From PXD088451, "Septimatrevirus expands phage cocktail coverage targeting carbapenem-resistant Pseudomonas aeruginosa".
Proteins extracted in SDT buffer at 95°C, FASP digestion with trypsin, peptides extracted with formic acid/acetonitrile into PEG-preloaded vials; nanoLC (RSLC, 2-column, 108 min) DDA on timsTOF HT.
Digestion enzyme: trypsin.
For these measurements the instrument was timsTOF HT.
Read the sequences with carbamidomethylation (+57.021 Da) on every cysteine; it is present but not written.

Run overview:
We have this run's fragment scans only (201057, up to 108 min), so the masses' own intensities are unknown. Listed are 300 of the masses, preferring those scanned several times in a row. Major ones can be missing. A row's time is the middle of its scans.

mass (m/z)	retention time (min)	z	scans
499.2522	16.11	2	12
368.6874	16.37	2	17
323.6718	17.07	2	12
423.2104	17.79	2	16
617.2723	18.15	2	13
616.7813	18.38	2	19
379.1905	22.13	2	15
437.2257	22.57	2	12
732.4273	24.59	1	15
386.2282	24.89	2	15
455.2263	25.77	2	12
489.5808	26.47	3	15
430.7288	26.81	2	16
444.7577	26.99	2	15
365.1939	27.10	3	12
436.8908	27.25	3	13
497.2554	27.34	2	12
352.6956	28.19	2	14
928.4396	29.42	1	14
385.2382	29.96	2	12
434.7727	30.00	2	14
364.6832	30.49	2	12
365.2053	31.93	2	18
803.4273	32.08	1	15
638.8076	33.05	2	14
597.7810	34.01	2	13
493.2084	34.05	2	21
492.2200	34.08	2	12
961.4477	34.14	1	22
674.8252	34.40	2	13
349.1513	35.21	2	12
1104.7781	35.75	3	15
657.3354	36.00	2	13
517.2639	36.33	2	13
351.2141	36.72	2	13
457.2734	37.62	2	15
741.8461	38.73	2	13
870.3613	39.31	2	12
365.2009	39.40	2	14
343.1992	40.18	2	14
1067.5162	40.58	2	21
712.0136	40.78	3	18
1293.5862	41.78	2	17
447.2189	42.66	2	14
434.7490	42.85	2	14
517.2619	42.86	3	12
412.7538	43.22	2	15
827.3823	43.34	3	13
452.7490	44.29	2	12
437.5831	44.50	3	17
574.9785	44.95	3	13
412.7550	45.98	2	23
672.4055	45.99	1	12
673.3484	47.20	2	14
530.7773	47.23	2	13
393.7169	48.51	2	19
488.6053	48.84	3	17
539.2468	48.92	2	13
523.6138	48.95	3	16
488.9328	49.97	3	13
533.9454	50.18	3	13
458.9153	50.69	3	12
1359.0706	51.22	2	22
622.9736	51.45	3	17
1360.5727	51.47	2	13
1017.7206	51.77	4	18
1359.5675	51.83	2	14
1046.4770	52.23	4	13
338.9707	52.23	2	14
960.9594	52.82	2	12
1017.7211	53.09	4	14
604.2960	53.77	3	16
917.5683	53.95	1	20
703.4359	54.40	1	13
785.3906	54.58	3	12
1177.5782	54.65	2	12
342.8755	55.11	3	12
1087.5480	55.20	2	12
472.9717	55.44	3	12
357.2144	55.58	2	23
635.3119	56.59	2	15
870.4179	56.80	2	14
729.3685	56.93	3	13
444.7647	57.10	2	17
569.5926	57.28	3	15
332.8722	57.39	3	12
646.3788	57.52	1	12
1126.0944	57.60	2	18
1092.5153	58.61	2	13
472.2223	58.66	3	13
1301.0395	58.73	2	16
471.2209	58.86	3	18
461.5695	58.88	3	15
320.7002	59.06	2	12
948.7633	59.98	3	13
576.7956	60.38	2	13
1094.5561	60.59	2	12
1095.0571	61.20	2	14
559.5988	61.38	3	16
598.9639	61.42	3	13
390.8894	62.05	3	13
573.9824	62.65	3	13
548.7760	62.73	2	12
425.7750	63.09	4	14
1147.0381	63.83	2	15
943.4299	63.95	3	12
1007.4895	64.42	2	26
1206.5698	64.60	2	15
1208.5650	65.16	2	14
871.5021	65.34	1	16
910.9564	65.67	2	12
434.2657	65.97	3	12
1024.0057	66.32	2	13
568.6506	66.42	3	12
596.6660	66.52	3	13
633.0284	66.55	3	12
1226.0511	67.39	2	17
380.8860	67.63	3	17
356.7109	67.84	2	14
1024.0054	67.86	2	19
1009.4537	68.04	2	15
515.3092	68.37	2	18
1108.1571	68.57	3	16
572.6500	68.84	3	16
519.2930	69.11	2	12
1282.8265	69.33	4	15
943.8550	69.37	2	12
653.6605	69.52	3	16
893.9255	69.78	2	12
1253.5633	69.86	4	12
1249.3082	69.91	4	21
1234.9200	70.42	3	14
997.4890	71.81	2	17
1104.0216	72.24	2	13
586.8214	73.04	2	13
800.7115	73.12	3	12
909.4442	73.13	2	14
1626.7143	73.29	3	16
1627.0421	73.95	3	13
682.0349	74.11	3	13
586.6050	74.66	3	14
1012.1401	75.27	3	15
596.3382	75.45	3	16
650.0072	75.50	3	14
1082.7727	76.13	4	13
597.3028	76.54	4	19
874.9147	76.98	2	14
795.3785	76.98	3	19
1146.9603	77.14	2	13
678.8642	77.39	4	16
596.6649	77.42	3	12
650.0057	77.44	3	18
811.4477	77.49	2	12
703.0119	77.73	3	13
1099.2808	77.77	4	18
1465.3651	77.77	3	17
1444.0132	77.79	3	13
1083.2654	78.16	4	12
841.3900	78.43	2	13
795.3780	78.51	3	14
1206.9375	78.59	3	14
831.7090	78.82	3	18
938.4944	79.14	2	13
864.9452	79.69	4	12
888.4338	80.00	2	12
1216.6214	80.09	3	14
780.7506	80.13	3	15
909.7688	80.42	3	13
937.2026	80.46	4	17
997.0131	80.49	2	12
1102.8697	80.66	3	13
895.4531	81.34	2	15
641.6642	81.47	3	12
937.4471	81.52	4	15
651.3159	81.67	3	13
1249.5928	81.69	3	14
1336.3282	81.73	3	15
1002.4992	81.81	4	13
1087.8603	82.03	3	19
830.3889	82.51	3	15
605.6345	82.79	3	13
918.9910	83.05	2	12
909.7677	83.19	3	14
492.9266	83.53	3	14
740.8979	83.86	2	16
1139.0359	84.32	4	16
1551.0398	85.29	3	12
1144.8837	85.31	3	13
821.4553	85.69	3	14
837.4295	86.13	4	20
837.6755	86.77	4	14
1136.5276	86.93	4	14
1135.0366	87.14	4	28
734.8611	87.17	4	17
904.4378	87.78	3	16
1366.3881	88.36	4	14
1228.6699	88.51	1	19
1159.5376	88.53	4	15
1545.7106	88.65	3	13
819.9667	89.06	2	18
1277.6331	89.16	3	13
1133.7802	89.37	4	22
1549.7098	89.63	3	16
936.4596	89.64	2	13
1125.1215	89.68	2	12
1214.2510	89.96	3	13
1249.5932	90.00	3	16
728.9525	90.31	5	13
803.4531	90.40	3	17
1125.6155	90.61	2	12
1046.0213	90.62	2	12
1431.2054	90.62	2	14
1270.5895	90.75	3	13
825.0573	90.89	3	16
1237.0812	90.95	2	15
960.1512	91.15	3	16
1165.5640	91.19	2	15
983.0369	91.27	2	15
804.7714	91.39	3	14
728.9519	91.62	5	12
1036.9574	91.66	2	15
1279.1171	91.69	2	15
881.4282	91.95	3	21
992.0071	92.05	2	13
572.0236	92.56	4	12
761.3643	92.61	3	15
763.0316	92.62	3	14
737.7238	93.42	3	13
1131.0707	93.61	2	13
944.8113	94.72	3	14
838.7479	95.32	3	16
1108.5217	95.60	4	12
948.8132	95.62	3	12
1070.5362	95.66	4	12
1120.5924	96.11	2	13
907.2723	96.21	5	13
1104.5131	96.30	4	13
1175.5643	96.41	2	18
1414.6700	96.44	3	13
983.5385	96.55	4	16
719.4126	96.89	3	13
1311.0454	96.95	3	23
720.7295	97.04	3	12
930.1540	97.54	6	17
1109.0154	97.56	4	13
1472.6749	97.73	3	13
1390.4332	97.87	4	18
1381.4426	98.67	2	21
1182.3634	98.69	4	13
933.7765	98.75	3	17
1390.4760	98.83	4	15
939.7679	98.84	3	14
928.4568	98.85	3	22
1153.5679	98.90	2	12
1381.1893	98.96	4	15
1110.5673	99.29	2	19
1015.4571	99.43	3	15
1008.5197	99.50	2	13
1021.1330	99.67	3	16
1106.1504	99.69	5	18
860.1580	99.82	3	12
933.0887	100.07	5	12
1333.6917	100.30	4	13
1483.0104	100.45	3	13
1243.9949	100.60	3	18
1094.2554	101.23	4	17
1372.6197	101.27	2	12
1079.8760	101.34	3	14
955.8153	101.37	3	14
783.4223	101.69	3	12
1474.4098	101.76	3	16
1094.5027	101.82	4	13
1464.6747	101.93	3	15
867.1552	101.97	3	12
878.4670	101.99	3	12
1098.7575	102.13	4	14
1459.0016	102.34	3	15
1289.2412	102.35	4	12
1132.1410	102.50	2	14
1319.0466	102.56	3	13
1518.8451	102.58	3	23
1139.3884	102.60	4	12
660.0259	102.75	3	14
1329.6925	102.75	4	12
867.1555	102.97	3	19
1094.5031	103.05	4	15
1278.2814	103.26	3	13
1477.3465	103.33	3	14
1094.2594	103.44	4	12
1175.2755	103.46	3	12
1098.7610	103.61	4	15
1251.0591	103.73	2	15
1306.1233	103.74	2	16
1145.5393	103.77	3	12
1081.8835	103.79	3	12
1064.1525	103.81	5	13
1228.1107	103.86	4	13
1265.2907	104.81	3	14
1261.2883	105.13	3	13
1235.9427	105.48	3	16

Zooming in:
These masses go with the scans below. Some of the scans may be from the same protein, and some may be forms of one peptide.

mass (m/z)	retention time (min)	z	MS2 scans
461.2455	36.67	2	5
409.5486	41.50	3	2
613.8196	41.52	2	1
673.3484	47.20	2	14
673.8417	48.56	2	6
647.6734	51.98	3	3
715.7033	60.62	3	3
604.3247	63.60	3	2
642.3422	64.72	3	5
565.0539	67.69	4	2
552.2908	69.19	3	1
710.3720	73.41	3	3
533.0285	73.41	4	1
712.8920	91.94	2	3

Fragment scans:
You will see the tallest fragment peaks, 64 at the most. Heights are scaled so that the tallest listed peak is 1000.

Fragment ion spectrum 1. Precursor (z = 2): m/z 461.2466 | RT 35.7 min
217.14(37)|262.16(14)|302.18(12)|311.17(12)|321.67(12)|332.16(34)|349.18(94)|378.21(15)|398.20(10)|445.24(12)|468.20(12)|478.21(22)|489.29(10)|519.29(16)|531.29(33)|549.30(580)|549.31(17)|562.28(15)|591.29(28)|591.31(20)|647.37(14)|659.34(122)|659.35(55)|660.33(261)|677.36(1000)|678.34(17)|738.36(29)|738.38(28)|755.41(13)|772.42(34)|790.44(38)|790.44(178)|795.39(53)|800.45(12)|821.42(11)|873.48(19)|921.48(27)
Labelled peaks:
- 349.18: y3 +SSR
- 549.30: y5 +SI
- 677.36: y6 +Q
- 790.44: y7 +L
- 660.33: b6
- 332.16: y3-NH3
- 445.24: y4-NH3
- 531.29: y5-H2O
- 659.35: y6-H2O
- 217.14: a2
- 921.48: precursor
Interpretation: MLQSISSR
P(correct): 0.99
Source protein: Phage protein (A0A6M4B773, Pseudomonas phage Epa15)

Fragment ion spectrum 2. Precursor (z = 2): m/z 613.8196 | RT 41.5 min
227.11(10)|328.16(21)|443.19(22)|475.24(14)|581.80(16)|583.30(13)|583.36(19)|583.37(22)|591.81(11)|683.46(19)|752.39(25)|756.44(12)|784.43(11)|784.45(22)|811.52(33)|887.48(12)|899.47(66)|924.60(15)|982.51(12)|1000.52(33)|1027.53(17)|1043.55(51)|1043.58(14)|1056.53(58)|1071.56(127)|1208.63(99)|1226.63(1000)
Labelled peaks:
- 227.11: y2 +AH
- 328.16: y3 +T
- 443.19: y4 +D
- 752.39: y7 +PLV
- 475.24: b4
- 784.45: b7 +PLV
- 899.47: b8 +D
- 1000.52: b9 +T
- 1071.56: b10 +A
- 982.51: b9-H2O
- 1226.63: precursor
Interpretation: GFNRPLVDTAH
P(correct): 0.99
Source protein: Phage protein (A0A6M4B773, Pseudomonas phage Epa15)

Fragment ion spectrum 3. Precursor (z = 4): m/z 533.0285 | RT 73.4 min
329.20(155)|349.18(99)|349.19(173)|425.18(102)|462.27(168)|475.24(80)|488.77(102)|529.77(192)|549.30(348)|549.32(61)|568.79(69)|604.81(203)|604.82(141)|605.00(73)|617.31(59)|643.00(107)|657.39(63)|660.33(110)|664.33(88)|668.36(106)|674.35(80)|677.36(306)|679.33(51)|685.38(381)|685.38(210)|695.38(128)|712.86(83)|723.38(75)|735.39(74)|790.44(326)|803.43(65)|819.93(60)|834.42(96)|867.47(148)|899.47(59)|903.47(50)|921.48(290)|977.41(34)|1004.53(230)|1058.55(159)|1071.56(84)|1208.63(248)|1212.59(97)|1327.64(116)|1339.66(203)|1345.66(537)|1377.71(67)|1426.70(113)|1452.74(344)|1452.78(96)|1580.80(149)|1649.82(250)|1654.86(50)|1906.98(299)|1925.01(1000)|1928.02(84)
Compared with scan 2, the neutral mass is about 902.46 Da heavier. Shared peaks include scan 2's b4, b8 and b10. Shifted by that mass: that scan's y4 to 1345.66 (y12 here), y7 to 1654.86 (y15 here).
Labelled peaks:
- 349.18: y3 +SSR
- 462.27: y4 +I
- 549.30: y5 +S
- 677.36: y6 +Q
- 790.44: y7 +L
- 921.48: y8 +M
- 1058.55: y9 +H
- 529.77: y9++
- 1345.66: y12 +DTA
- 1654.86: y15 +PLV
- 1925.01: y17 +NR
- 475.24: b4
- 685.38: b6 +PL
- 899.47: b8 +VD
- 1071.56: b10 +TA
- 1208.63: b11 +H
- 604.81: b11++
- 1339.66: b12 +M
- 1452.74: b13 +L
- 1580.80: b14 +Q
- 834.42: b15++ +S
- 660.33: y6-NH3
- 903.47: y8-H2O
- 1327.64: y12-H2O
- 664.33: y12-H2O++
- 1426.70: y13-H2O
- 1906.98: y17-H2O
- 668.36: b6-NH3
- 1649.82: b15-H2O
- 657.39: a6
- 425.18: int. DTAH
Interpretation: GFNRPLVDTAHMLQSISSR
P(correct): 0.99
Source protein: Phage protein (A0A6M4B773, Pseudomonas phage Epa15)

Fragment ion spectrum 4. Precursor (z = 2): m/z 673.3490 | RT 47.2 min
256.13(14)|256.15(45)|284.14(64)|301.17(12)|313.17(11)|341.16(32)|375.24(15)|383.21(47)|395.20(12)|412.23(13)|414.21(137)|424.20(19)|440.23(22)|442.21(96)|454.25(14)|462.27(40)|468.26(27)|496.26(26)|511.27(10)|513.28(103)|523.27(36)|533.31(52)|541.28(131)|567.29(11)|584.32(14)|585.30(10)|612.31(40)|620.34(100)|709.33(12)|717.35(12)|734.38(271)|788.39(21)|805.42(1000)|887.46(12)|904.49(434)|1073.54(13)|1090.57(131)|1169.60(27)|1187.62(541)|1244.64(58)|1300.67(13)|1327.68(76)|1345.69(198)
Labelled peaks:
- 375.24: y3 +TVR
- 462.27: y4 +S
- 533.31: y5 +A
- 620.34: y6 +S
- 734.38: y7 +N
- 805.42: y8 +A
- 904.49: y9 +V
- 1090.57: y10 +W
- 1187.62: y11 +P
- 1244.64: y12 +G
- 256.13: b3 +TGP
- 442.21: b4 +W
- 541.28: b5 +V
- 612.31: b6 +A
- 717.35: y7-NH3
- 788.39: y8-NH3
- 887.46: y9-NH3
- 1073.54: y10-NH3
- 1169.60: y11-H2O
- 585.30: y11-H2O++
- 424.20: b4-H2O
- 523.27: b5-H2O
- 709.33: b7-NH3
- 414.21: a4
- 513.28: a5
- 584.32: a6
- 1345.69: precursor
- 256.15: int. PW-CO
- 284.14: int. PW
- 341.16: int. GPW
- 383.21: int. PWV
- 440.23: int. GPWV
- 454.25: int. PWVA
Interpretation: TGPWVANSASTVR
P(correct): 0.99
Source protein: Phage protein (A0A6M4B773, Pseudomonas phage Epa15)

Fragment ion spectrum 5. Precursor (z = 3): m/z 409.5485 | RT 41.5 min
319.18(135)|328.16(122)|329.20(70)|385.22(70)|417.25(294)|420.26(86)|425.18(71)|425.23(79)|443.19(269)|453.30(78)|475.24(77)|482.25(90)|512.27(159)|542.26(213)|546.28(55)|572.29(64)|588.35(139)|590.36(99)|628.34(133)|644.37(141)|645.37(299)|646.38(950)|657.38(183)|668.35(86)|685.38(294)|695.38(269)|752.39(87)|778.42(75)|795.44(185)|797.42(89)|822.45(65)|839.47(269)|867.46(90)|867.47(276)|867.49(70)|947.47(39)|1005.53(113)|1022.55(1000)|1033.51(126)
The same neutral mass as scan 2, in a different charge state and at about the same time. Recurring here: that scan's b4, y3, y4 and y7.
Labelled peaks:
- 328.16: y3 +TAH
- 443.19: y4 +D
- 542.26: y5 +V
- 752.39: y7 +PL
- 1022.55: y9 +NR
- 475.24: b4
- 572.29: b5 +P
- 685.38: b6 +L
- 425.18: y4-H2O
- 1005.53: y9-NH3
- 668.35: b6-NH3
- 657.38: a6
Interpretation: GFNRPLVDTAH
P(correct): 0.99
Source protein: Phage protein (A0A6M4B773, Pseudomonas phage Epa15)

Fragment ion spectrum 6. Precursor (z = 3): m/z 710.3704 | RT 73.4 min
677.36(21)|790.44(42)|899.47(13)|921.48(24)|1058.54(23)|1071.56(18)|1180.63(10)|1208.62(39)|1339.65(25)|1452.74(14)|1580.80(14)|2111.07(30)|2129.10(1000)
The same neutral mass as scan 3, in a different charge state and at about the same time. The peaks in common include that scan's b11, b12, b13, b14, y6, y7, y8 and y9.
Labelled peaks:
- 677.36: y6
- 790.44: y7 +L
- 921.48: y8 +M
- 1058.54: y9 +H
- 899.47: b8
- 1071.56: b10 +TA
- 1208.62: b11 +H
- 1339.65: b12 +M
- 1452.74: b13 +L
- 1580.80: b14 +Q
- 1180.63: a11
- 2129.10: precursor
Interpretation: GFNRPLVDTAHMLQSISSR
P(correct): 0.90
Source protein: Phage protein (A0A6M4B773, Pseudomonas phage Epa15)

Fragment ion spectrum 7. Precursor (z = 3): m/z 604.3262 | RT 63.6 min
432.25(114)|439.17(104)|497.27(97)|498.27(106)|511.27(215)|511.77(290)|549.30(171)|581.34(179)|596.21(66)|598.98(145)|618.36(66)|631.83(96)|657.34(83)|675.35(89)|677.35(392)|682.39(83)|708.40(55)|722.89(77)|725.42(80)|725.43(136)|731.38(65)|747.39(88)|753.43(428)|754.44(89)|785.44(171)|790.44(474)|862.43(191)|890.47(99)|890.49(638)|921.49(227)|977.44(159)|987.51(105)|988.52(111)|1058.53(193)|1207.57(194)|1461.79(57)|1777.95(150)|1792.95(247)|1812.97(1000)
Compared with scan 3, this peptide measures about 318.13 Da lighter. The peaks in common include scan 3's y5, y6, y7, y8 and y9. Shifted by that mass, divided by the ion's charge: that scan's b8 to 581.34 (b5 here), b10 to 753.43 (b7 here), b11 to 890.49 (b8 here), b15++ to 675.35 (b12++ here).
Labelled peaks:
- 549.30: y5
- 677.35: y6 +Q
- 790.44: y7 +L
- 921.49: y8 +M
- 1058.53: y9 +H
- 581.34: b5
- 682.39: b6 +T
- 753.43: b7 +A
- 890.49: b8 +H
- 511.27: b9++ +M
- 631.83: b11++ +LQ
- 675.35: b12++ +S
- 722.89: b13-H2O++
- 725.43: a7
Interpretation: RPLVDTAHMLQSISSR
P(correct): 0.99
Source protein: Phage protein (A0A6M4B773, Pseudomonas phage Epa15)

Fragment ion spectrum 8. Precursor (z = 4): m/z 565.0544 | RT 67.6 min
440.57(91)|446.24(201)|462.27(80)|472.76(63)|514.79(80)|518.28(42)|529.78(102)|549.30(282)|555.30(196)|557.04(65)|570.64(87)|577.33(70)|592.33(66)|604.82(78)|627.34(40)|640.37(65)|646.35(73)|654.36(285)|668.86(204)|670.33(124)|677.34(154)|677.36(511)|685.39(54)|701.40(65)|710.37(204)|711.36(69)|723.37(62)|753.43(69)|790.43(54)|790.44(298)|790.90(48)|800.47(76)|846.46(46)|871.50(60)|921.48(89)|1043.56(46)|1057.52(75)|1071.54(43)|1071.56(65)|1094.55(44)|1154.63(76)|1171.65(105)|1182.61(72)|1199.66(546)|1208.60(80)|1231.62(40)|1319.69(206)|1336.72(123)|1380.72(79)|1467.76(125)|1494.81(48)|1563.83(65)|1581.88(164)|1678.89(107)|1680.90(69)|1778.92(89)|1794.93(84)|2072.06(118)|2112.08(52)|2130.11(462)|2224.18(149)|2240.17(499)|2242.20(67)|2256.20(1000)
Relative to scan 6, the neutral mass is about 128.10 Da heavier. Shared peaks include that scan's y6, y7 and y8. Moved by the same mass: that scan's b10 to 1199.66 (b11 here), b11 to 1336.72 (b12 here), b12 to 1467.76 (b13 here).
Labelled peaks:
- 462.27: y4
- 549.30: y5 +S
- 677.36: y6 +Q
- 790.44: y7 +L
- 921.48: y8 +M
- 529.78: y9++ +H
- 2072.06: y18
- 710.37: y19+++ +G
- 1199.66: b11
- 1336.72: b12 +H
- 668.86: b12++
- 446.24: b12+++
- 1467.76: b13 +M
- 2112.08: y19-NH3
- 1319.69: b12-NH3
- 1563.83: b14-NH3
- 1778.92: b16-NH3
- 1171.65: a11
Interpretation: KGFNRPLVDTAHMLQSISSR
P(correct): 0.90
Source protein: Phage protein (A0A6M4B773, Pseudomonas phage Epa15)

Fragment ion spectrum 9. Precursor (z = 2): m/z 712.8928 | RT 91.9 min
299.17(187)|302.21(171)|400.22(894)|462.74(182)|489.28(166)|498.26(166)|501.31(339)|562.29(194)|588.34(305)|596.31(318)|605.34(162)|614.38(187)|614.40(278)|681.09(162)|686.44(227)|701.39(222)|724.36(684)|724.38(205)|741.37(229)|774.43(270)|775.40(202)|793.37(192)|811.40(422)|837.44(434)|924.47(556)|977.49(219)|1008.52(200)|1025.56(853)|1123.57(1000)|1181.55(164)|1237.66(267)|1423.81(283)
Labelled peaks:
- 302.21: y3 +IGL
- 501.31: y5 +AQ
- 614.38: y6 +L
- 1025.56: y10
- 299.17: b3 +GQI
- 400.22: b4 +T
- 811.40: b8
- 924.47: b9 +L
- 1123.57: b11 +AQ
- 1008.52: y10-NH3
- 793.37: b8-H2O
- 977.49: b10-H2O
- 596.31: int. PDQALA
Interpretation: GQITPDQALAQIGL
P(correct): 0.90
Source protein: Phage protein (A0A6M4B773, Pseudomonas phage Epa15)

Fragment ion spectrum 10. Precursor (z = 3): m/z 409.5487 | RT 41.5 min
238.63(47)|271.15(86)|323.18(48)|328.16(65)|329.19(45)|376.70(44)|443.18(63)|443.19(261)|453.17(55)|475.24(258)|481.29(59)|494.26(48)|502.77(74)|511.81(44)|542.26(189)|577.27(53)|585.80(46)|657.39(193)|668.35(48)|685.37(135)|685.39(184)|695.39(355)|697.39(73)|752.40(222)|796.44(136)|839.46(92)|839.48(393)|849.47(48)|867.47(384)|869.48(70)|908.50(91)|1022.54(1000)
The same neutral mass as scan 2, in a different charge state and at about the same time. Recurring here: scan 2's b4, y3, y4 and y7.
Labelled peaks:
- 328.16: y3 +TAH
- 443.19: y4 +D
- 542.26: y5 +V
- 752.40: y7 +PL
- 376.70: y7++
- 908.50: y8 +R
- 1022.54: y9 +N
- 475.24: b4
- 685.37: b6 +PL
- 502.77: y9-H2O++
- 668.35: b6-NH3
- 657.39: a6
- 271.15: int. NR
- 481.29: int. NRPL
Interpretation: GFNRPLVDTAH
P(correct): 0.99
Source protein: Phage protein (A0A6M4B773, Pseudomonas phage Epa15)

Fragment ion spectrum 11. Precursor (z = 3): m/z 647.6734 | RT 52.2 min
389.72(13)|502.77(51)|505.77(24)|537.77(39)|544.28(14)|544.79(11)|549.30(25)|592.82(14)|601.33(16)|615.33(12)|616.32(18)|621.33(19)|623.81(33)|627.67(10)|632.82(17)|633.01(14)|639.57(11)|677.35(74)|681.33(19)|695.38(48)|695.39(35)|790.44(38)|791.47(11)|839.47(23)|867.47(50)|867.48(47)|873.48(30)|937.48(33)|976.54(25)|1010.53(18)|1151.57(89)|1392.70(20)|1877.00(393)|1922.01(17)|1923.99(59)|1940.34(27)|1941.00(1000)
Compared with scan 7, the neutral mass is about 130.04 Da heavier. Recurring here: that scan's y5, y6 and y7.
Labelled peaks:
- 549.30: y5
- 677.35: y6 +Q
- 790.44: y7 +L
- 937.48: y8 +M[Oxidation]
- 537.77: y9++ +H
- 623.81: y11++ +TA
- 681.33: y12++ +D
- 695.38: b6
- 867.47: b8 +TA
- 502.77: b9++ +H
- 1151.57: b10 +M[Oxidation]
- 632.82: b11++ +L
- 1392.70: b12 +Q
- 873.48: y8-CH4SO
- 1010.53: y9-CH4SO
- 505.77: y9-CH4SO++
- 389.72: b7-H2O++
- 839.47: a8
- 1941.00: precursor
Interpretation: NRPLVDTAHM[Oxidation]LQSISSR
P(correct): 0.90
Source protein: Phage protein (A0A6M4B773, Pseudomonas phage Epa15)

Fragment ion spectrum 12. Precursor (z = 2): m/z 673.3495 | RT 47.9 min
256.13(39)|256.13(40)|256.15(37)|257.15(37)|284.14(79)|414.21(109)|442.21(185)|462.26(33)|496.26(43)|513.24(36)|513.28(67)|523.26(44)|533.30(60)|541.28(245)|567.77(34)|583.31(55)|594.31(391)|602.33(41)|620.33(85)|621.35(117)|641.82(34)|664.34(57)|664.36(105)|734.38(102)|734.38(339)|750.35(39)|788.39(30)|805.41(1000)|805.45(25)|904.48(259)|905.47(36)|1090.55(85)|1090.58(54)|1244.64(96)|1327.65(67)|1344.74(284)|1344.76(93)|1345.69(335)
Same precursor as scan 4. Recurring here: that scan's y4, y5, y6, y7, y8, y9, y10 and y12.
Labelled peaks:
- 462.26: y4
- 533.30: y5 +A
- 620.33: y6 +S
- 734.38: y7 +N
- 805.41: y8 +A
- 904.48: y9 +V
- 1090.55: y10 +W
- 594.31: y11++ +P
- 1244.64: y12 +G
- 256.13: b3 +TGP
- 442.21: b4 +W
- 541.28: b5 +V
- 602.33: y6-H2O
- 788.39: y8-NH3
- 523.26: b5-H2O
- 414.21: a4
- 513.28: a5
- 664.34: precursor-H2O++
- 284.14: int. PW
Interpretation: TGPWVANSASTVR
P(correct): 0.99
Source protein: Phage protein (A0A6M4B773, Pseudomonas phage Epa15)

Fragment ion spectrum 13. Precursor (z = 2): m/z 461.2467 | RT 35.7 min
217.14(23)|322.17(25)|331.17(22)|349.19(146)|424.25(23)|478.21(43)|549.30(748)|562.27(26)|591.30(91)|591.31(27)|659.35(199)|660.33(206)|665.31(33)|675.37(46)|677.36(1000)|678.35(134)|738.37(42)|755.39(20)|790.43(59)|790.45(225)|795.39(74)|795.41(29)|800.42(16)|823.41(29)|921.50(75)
Same precursor as scan 1 and at about the same time. Recurring here: scan 1's b6, y3, y5, y6 and y7.
Labelled peaks:
- 349.19: y3 +SSR
- 549.30: y5 +SI
- 677.36: y6 +Q
- 790.43: y7 +L
- 660.33: b6
- 659.35: y6-H2O
- 217.14: a2
Interpretation: MLQSISSR
P(correct): 0.99
Source protein: Phage protein (A0A6M4B773, Pseudomonas phage Epa15)

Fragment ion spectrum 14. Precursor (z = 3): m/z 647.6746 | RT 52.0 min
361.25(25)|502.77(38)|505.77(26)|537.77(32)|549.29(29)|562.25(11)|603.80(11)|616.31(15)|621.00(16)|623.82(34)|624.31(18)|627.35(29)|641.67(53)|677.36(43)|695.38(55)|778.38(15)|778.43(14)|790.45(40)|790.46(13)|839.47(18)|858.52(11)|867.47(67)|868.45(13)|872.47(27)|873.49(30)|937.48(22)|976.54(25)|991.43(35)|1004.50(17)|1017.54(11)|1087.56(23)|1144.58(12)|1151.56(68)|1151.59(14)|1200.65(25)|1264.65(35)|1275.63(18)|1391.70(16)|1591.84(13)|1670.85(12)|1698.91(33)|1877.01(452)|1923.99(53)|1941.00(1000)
The same precursor as scan 11 and at about the same time. The peaks in common include scan 11's b9++, b10, y5, y6, y7, y8, y9++ and y11++.
Labelled peaks:
- 549.29: y5
- 677.36: y6 +Q
- 790.45: y7 +L
- 937.48: y8 +M[Oxidation]
- 537.77: y9++ +H
- 623.82: y11++ +TA
- 1670.85: y15
- 695.38: b6
- 867.47: b8 +TA
- 502.77: b9++ +H
- 1151.56: b10 +M[Oxidation]
- 1264.65: b11 +L
- 873.49: y8-CH4SO
- 505.77: y9-CH4SO++
- 778.43: b7-H2O
- 1200.65: b11-CH4SO
- 624.31: b11-NH3++
- 839.47: a8
- 641.67: precursor-H2O+++
- 1941.00: precursor
Interpretation: NRPLVDTAHM[Oxidation]LQSISSR
P(correct): 0.90
Source protein: Phage protein (A0A6M4B773, Pseudomonas phage Epa15)

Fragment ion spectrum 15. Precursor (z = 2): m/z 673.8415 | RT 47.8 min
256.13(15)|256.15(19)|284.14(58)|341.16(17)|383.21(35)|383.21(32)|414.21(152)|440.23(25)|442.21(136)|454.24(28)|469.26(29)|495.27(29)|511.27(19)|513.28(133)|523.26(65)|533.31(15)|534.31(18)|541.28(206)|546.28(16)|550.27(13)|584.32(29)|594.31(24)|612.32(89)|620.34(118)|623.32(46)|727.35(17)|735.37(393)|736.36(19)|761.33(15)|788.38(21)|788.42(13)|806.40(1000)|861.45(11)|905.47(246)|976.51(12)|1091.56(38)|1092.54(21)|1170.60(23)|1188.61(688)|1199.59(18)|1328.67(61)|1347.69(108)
Relative to scan 12, the neutral mass is about 0.98 Da heavier. The peaks in common include scan 12's b3, b4, b5, y5 and y6. Shifted by that mass: that scan's y7 to 735.37, y8 to 806.40, y9 to 905.47, y10 to 1091.56.
Labelled peaks:
- 533.31: y5
- 620.34: y6 +S
- 735.37: y7 +N[Deamidated]
- 806.40: y8 +A
- 905.47: y9 +V
- 1091.56: y10 +W
- 546.28: y10++
- 1188.61: y11 +P
- 623.32: y12++ +G
- 256.13: b3 +TGP
- 442.21: b4 +W
- 541.28: b5 +V
- 612.32: b6 +A
- 727.35: b7 +N[Deamidated]
- 788.38: y8-H2O
- 1170.60: y11-H2O
- 523.26: b5-H2O
- 594.31: b6-H2O
- 414.21: a4
- 513.28: a5
- 584.32: a6
- 256.15: int. PW-CO
- 284.14: int. PW
- 341.16: int. GPW
- 440.23: int. GPWV
- 454.24: int. PWVA
Interpretation: TGPWVAN[Deamidated]SASTVR
P(correct): 0.99
Source protein: Phage protein (A0A6M4B773, Pseudomonas phage Epa15)

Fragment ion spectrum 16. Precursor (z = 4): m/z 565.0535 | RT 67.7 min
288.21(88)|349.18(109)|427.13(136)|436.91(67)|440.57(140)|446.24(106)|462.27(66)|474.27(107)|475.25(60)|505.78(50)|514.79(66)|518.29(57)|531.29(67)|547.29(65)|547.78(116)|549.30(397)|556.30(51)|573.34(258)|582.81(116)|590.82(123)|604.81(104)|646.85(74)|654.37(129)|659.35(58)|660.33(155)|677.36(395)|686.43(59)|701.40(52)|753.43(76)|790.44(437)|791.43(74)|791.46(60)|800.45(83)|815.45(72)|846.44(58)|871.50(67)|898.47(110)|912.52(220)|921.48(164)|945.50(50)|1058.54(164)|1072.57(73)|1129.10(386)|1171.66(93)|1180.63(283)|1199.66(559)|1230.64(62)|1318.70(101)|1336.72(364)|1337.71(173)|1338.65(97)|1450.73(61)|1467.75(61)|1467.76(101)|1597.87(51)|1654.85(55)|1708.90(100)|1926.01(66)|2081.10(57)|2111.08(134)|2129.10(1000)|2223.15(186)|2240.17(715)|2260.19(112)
The same precursor as scan 8 and at about the same time. The peaks in common include scan 8's b12, b12+++, b13, y4, y5, y6, y7 and y8.
Labelled peaks:
- 349.18: y3 +SSR
- 462.27: y4 +I
- 549.30: y5 +S
- 677.36: y6 +Q
- 790.44: y7 +L
- 921.48: y8 +M
- 1058.54: y9 +H
- 1230.64: y11 +TA
- 1654.85: y15
- 2129.10: y19
- 1199.66: b11
- 1336.72: b12 +H
- 446.24: b12+++
- 1467.75: b13 +M
- 1708.90: b15 +LQ
- 898.47: b16++ +S
- 531.29: y5-H2O
- 659.35: y6-H2O
- 660.33: y6-NH3
- 2111.08: y19-H2O
- 505.78: b9-NH3++
- 556.30: b10-NH3++
- 1318.70: b12-H2O
- 1450.73: b13-NH3
- 846.44: b15-NH3++
- 1171.66: a11
- 1129.10: precursor++
Interpretation: KGFNRPLVDTAHMLQSISSR
P(correct): 0.99
Source protein: Phage protein (A0A6M4B773, Pseudomonas phage Epa15)

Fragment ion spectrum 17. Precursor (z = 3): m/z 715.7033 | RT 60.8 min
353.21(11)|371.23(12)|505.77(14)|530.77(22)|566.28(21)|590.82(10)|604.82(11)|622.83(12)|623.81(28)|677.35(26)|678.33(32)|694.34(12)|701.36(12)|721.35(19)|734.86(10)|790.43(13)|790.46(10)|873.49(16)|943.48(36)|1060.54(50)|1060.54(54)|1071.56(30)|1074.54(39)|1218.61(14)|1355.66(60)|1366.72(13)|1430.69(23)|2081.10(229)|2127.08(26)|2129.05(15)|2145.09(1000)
Compared with scan 6, the neutral mass is about 16.00 Da heavier. Recurring here: scan 6's b10, y6 and y7. Shifted by that mass: scan 6's b12 to 1355.66, y9 to 1074.54.
Labelled peaks:
- 677.35: y6
- 790.43: y7 +L
- 1074.54: y9 +HM[Oxidation]
- 623.81: y11++ +TA
- 1071.56: b10
- 604.82: b11++ +H
- 1355.66: b12 +M[Oxidation]
- 678.33: b12++
- 734.86: b13++ +L
- 873.49: y8-CH4SO
- 2145.09: precursor
Interpretation: GFNRPLVDTAHM[Oxidation]LQSISSR
P(correct): 0.90
Source protein: Phage protein (A0A6M4B773, Pseudomonas phage Epa15)

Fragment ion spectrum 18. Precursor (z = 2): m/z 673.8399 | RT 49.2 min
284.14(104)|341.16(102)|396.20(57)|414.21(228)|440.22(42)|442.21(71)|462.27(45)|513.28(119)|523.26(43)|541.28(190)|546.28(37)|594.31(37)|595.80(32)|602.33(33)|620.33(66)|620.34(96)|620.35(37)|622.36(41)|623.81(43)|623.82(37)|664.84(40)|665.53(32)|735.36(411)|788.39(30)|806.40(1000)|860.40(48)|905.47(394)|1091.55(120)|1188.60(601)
Same precursor as scan 15. The peaks in common include that scan's b5, y6, y7, y8, y9, y10, y10++ and y11.
Labelled peaks:
- 462.27: y4
- 620.34: y6 +SA
- 735.36: y7 +N[Deamidated]
- 806.40: y8 +A
- 905.47: y9 +V
- 1091.55: y10 +W
- 546.28: y10++
- 1188.60: y11 +P
- 442.21: b4
- 541.28: b5 +V
- 602.33: y6-H2O
- 788.39: y8-H2O
- 523.26: b5-H2O
- 594.31: b6-H2O
- 414.21: a4
- 513.28: a5
- 664.84: precursor-H2O++
- 284.14: int. PW
- 341.16: int. GPW
Interpretation: TGPWVAN[Deamidated]SASTVR
P(correct): 0.99
Source protein: Phage protein (A0A6M4B773, Pseudomonas phage Epa15)

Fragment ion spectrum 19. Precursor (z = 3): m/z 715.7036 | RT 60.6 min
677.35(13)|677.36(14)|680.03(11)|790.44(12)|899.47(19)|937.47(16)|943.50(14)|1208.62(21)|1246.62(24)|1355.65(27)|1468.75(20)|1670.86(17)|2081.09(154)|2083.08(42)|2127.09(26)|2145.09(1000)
The same precursor as scan 17 and at about the same time. Shared peaks include scan 17's b12, y6 and y7.
Labelled peaks:
- 677.36: y6
- 790.44: y7 +L
- 937.47: y8 +M[Oxidation]
- 1246.62: y11 +TAH
- 1670.86: y15
- 899.47: b8
- 1208.62: b11 +TAH
- 1355.65: b12 +M[Oxidation]
- 1468.75: b13 +L
- 2145.09: precursor
Interpretation: GFNRPLVDTAHM[Oxidation]LQSISSR
P(correct): 0.90
Source protein: Phage protein (A0A6M4B773, Pseudomonas phage Epa15)

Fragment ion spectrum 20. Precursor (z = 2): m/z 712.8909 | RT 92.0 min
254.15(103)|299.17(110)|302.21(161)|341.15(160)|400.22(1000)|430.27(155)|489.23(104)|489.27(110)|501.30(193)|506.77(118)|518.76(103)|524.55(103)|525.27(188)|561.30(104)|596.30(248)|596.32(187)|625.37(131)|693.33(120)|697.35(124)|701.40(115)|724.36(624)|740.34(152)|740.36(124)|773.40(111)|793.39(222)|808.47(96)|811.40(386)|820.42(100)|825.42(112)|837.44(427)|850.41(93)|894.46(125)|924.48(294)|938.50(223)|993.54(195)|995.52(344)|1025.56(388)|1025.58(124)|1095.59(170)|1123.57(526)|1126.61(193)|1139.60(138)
The same precursor as scan 9 and at about the same time. Recurring here: that scan's b3, b4, b8, b9, b11, y3, y5 and y10.
Labelled peaks:
- 302.21: y3 +IGL
- 430.27: y4 +Q
- 501.30: y5 +A
- 1025.56: y10
- 1126.61: y11 +T
- 299.17: b3 +GQI
- 400.22: b4 +T
- 740.36: b7 +PDQ
- 811.40: b8 +A
- 924.48: b9 +L
- 995.52: b10 +A
- 1123.57: b11 +Q
- 793.39: b8-H2O
- 341.15: int. PDQ
- 525.27: int. PDQAL
Interpretation: GQITPDQALAQIGL
P(correct): 0.99
Source protein: Phage protein (A0A6M4B773, Pseudomonas phage Epa15)

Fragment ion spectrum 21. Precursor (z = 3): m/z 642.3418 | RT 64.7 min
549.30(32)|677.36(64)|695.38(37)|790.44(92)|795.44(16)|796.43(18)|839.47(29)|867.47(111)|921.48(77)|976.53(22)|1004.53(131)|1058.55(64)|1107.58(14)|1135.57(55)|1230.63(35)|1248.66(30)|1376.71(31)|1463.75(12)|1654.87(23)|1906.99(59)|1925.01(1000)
Against scan 11, this peptide measures about 15.99 Da lighter. The peaks in common include scan 11's b6, b8, y5, y6 and y7. Shifted by that mass: scan 11's b10 to 1135.57, b12 to 1376.71, y8 to 921.48.
Labelled peaks:
- 549.30: y5
- 677.36: y6 +Q
- 790.44: y7 +L
- 921.48: y8 +M
- 1058.55: y9 +H
- 1230.63: y11 +TA
- 1654.87: y15
- 695.38: b6
- 796.43: b7 +T
- 867.47: b8 +A
- 1004.53: b9 +H
- 1135.57: b10 +M
- 1248.66: b11 +L
- 1376.71: b12 +Q
- 1463.75: b13 +S
- 839.47: a8
- 976.53: a9
- 1107.58: a10
- 1925.01: precursor
Interpretation: NRPLVDTAHMLQSISSR
P(correct): 0.99
Source protein: Phage protein (A0A6M4B773, Pseudomonas phage Epa15)

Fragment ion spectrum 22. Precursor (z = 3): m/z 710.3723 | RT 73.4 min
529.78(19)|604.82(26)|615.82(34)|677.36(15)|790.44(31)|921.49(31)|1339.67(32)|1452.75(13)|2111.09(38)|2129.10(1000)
Same precursor as scan 6 and at about the same time. Shared peaks include that scan's b12, b13, y6, y7 and y8.
Labelled peaks:
- 677.36: y6
- 790.44: y7 +L
- 921.49: y8 +M
- 529.78: y9++ +H
- 615.82: y11++ +TA
- 604.82: b11++
- 1339.67: b12 +M
- 1452.75: b13 +L
- 2129.10: precursor
Interpretation: GFNRPLVDTAHMLQSISSR
P(correct): 0.90
Source protein: Phage protein (A0A6M4B773, Pseudomonas phage Epa15)

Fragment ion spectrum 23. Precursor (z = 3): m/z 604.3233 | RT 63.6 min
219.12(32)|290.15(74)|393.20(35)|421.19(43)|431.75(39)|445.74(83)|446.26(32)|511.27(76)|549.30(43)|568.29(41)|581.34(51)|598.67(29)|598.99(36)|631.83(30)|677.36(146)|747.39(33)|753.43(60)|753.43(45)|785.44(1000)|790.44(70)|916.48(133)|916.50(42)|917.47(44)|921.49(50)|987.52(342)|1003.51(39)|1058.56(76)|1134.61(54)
The same precursor as scan 7 and at about the same time. Recurring here: that scan's b7, b9++, b11++, y5, y6, y7, y8 and y9.
Labelled peaks:
- 549.30: y5
- 677.36: y6 +Q
- 790.44: y7 +L
- 921.49: y8 +M
- 1058.56: y9 +H
- 581.34: b5
- 753.43: b7 +TA
- 445.74: b8++ +H
- 511.27: b9++ +M
- 1134.61: b10 +L
- 631.83: b11++ +Q
- 1003.51: b9-H2O
Interpretation: RPLVDTAHMLQSISSR
P(correct): 0.90
Source protein: Phage protein (A0A6M4B773, Pseudomonas phage Epa15)

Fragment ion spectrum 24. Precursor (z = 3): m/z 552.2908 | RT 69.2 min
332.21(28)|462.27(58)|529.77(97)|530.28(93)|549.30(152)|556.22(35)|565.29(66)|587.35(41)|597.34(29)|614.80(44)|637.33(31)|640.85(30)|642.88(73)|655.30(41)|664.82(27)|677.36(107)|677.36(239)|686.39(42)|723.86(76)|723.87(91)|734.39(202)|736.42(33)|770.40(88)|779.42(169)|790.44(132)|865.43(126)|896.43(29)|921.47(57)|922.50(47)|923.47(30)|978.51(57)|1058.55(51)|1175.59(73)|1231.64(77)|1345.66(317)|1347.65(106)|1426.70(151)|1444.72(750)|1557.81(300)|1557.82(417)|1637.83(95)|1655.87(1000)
Against scan 23, the neutral mass is about 156.10 Da lighter. Shared peaks include that scan's y5, y6, y7, y8 and y9. Moved by the same mass: that scan's b10 to 978.51 (b9 here).
Labelled peaks:
- 462.27: y4
- 549.30: y5 +S
- 677.36: y6 +Q
- 790.44: y7 +L
- 921.47: y8 +M
- 1058.55: y9 +H
- 529.77: y9++
- 565.29: y10++ +A
- 1345.66: y12 +DT
- 1444.72: y13 +V
- 1557.81: y14 +L
- 779.42: y14++
- 734.39: b7
- 865.43: b8 +M
- 978.51: b9 +L
- 664.82: y12-NH3++
- 1426.70: y13-H2O
- 770.40: y14-H2O++
- 1175.59: b11-H2O
Interpretation: PLVDTAHMLQSISSR
P(correct): 0.99
Source protein: Phage protein (A0A6M4B773, Pseudomonas phage Epa15)

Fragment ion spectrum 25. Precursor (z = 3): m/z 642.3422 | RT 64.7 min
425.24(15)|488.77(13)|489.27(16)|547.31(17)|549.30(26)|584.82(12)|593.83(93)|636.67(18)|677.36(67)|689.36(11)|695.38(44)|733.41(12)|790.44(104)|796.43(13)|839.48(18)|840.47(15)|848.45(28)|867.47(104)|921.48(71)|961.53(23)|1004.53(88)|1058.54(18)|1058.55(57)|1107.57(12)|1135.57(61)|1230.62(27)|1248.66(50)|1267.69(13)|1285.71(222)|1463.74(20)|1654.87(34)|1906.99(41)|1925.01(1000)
Same precursor as scan 21 and at about the same time. Recurring here: that scan's b13, y5, y6, y7, y8, y9, y11 and y15.
Labelled peaks:
- 549.30: y5
- 677.36: y6 +Q
- 790.44: y7 +L
- 921.48: y8 +M
- 1058.54: y9 +H
- 1230.62: y11 +TA
- 1654.87: y15
- 695.38: b6
- 796.43: b7 +T
- 867.47: b8 +A
- 1004.53: b9 +H
- 1135.57: b10 +M
- 1248.66: b11 +L
- 1463.74: b13 +QS
- 425.24: b8-H2O++
- 839.48: a8
- 636.67: precursor-NH3+++
- 1925.01: precursor
Interpretation: NRPLVDTAHMLQSISSR
P(correct): 0.99
Source protein: Phage protein (A0A6M4B773, Pseudomonas phage Epa15)

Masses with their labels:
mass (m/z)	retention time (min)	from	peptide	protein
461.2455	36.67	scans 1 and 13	MLQSISSR	Phage protein (A0A6M4B773)
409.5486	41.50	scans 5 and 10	GFNRPLVDTAH	Phage protein (A0A6M4B773)
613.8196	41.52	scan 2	GFNRPLVDTAH	Phage protein (A0A6M4B773)
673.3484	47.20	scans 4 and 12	TGPWVANSASTVR	Phage protein (A0A6M4B773)
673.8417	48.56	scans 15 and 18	TGPWVAN[Deamidated]SASTVR	Phage protein (A0A6M4B773)
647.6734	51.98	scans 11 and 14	NRPLVDTAHM[Oxidation]LQSISSR	Phage protein (A0A6M4B773)
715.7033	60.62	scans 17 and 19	GFNRPLVDTAHM[Oxidation]LQSISSR	Phage protein (A0A6M4B773)
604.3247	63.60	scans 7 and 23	RPLVDTAHMLQSISSR	Phage protein (A0A6M4B773)
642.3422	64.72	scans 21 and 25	NRPLVDTAHMLQSISSR	Phage protein (A0A6M4B773)
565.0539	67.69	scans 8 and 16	KGFNRPLVDTAHMLQSISSR	Phage protein (A0A6M4B773)
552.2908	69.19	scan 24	PLVDTAHMLQSISSR	Phage protein (A0A6M4B773)
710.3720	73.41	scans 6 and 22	GFNRPLVDTAHMLQSISSR	Phage protein (A0A6M4B773)
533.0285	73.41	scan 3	GFNRPLVDTAHMLQSISSR	Phage protein (A0A6M4B773)
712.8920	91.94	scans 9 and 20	GQITPDQALAQIGL	Phage protein (A0A6M4B773)

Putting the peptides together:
- Scans 1, 2, 3, 4, 5, 6, 7, 8, 9, 10, 11, 12, 13, 14, 15, 16, 17, 18, 19, 20, 21, 22, 23, 24 and 25: 9 peptides of Phage protein (A0A6M4B773, Pseudomonas phage Epa15). These scans cover residues 133-146, 158-170 and 172-191 of its 193 residues.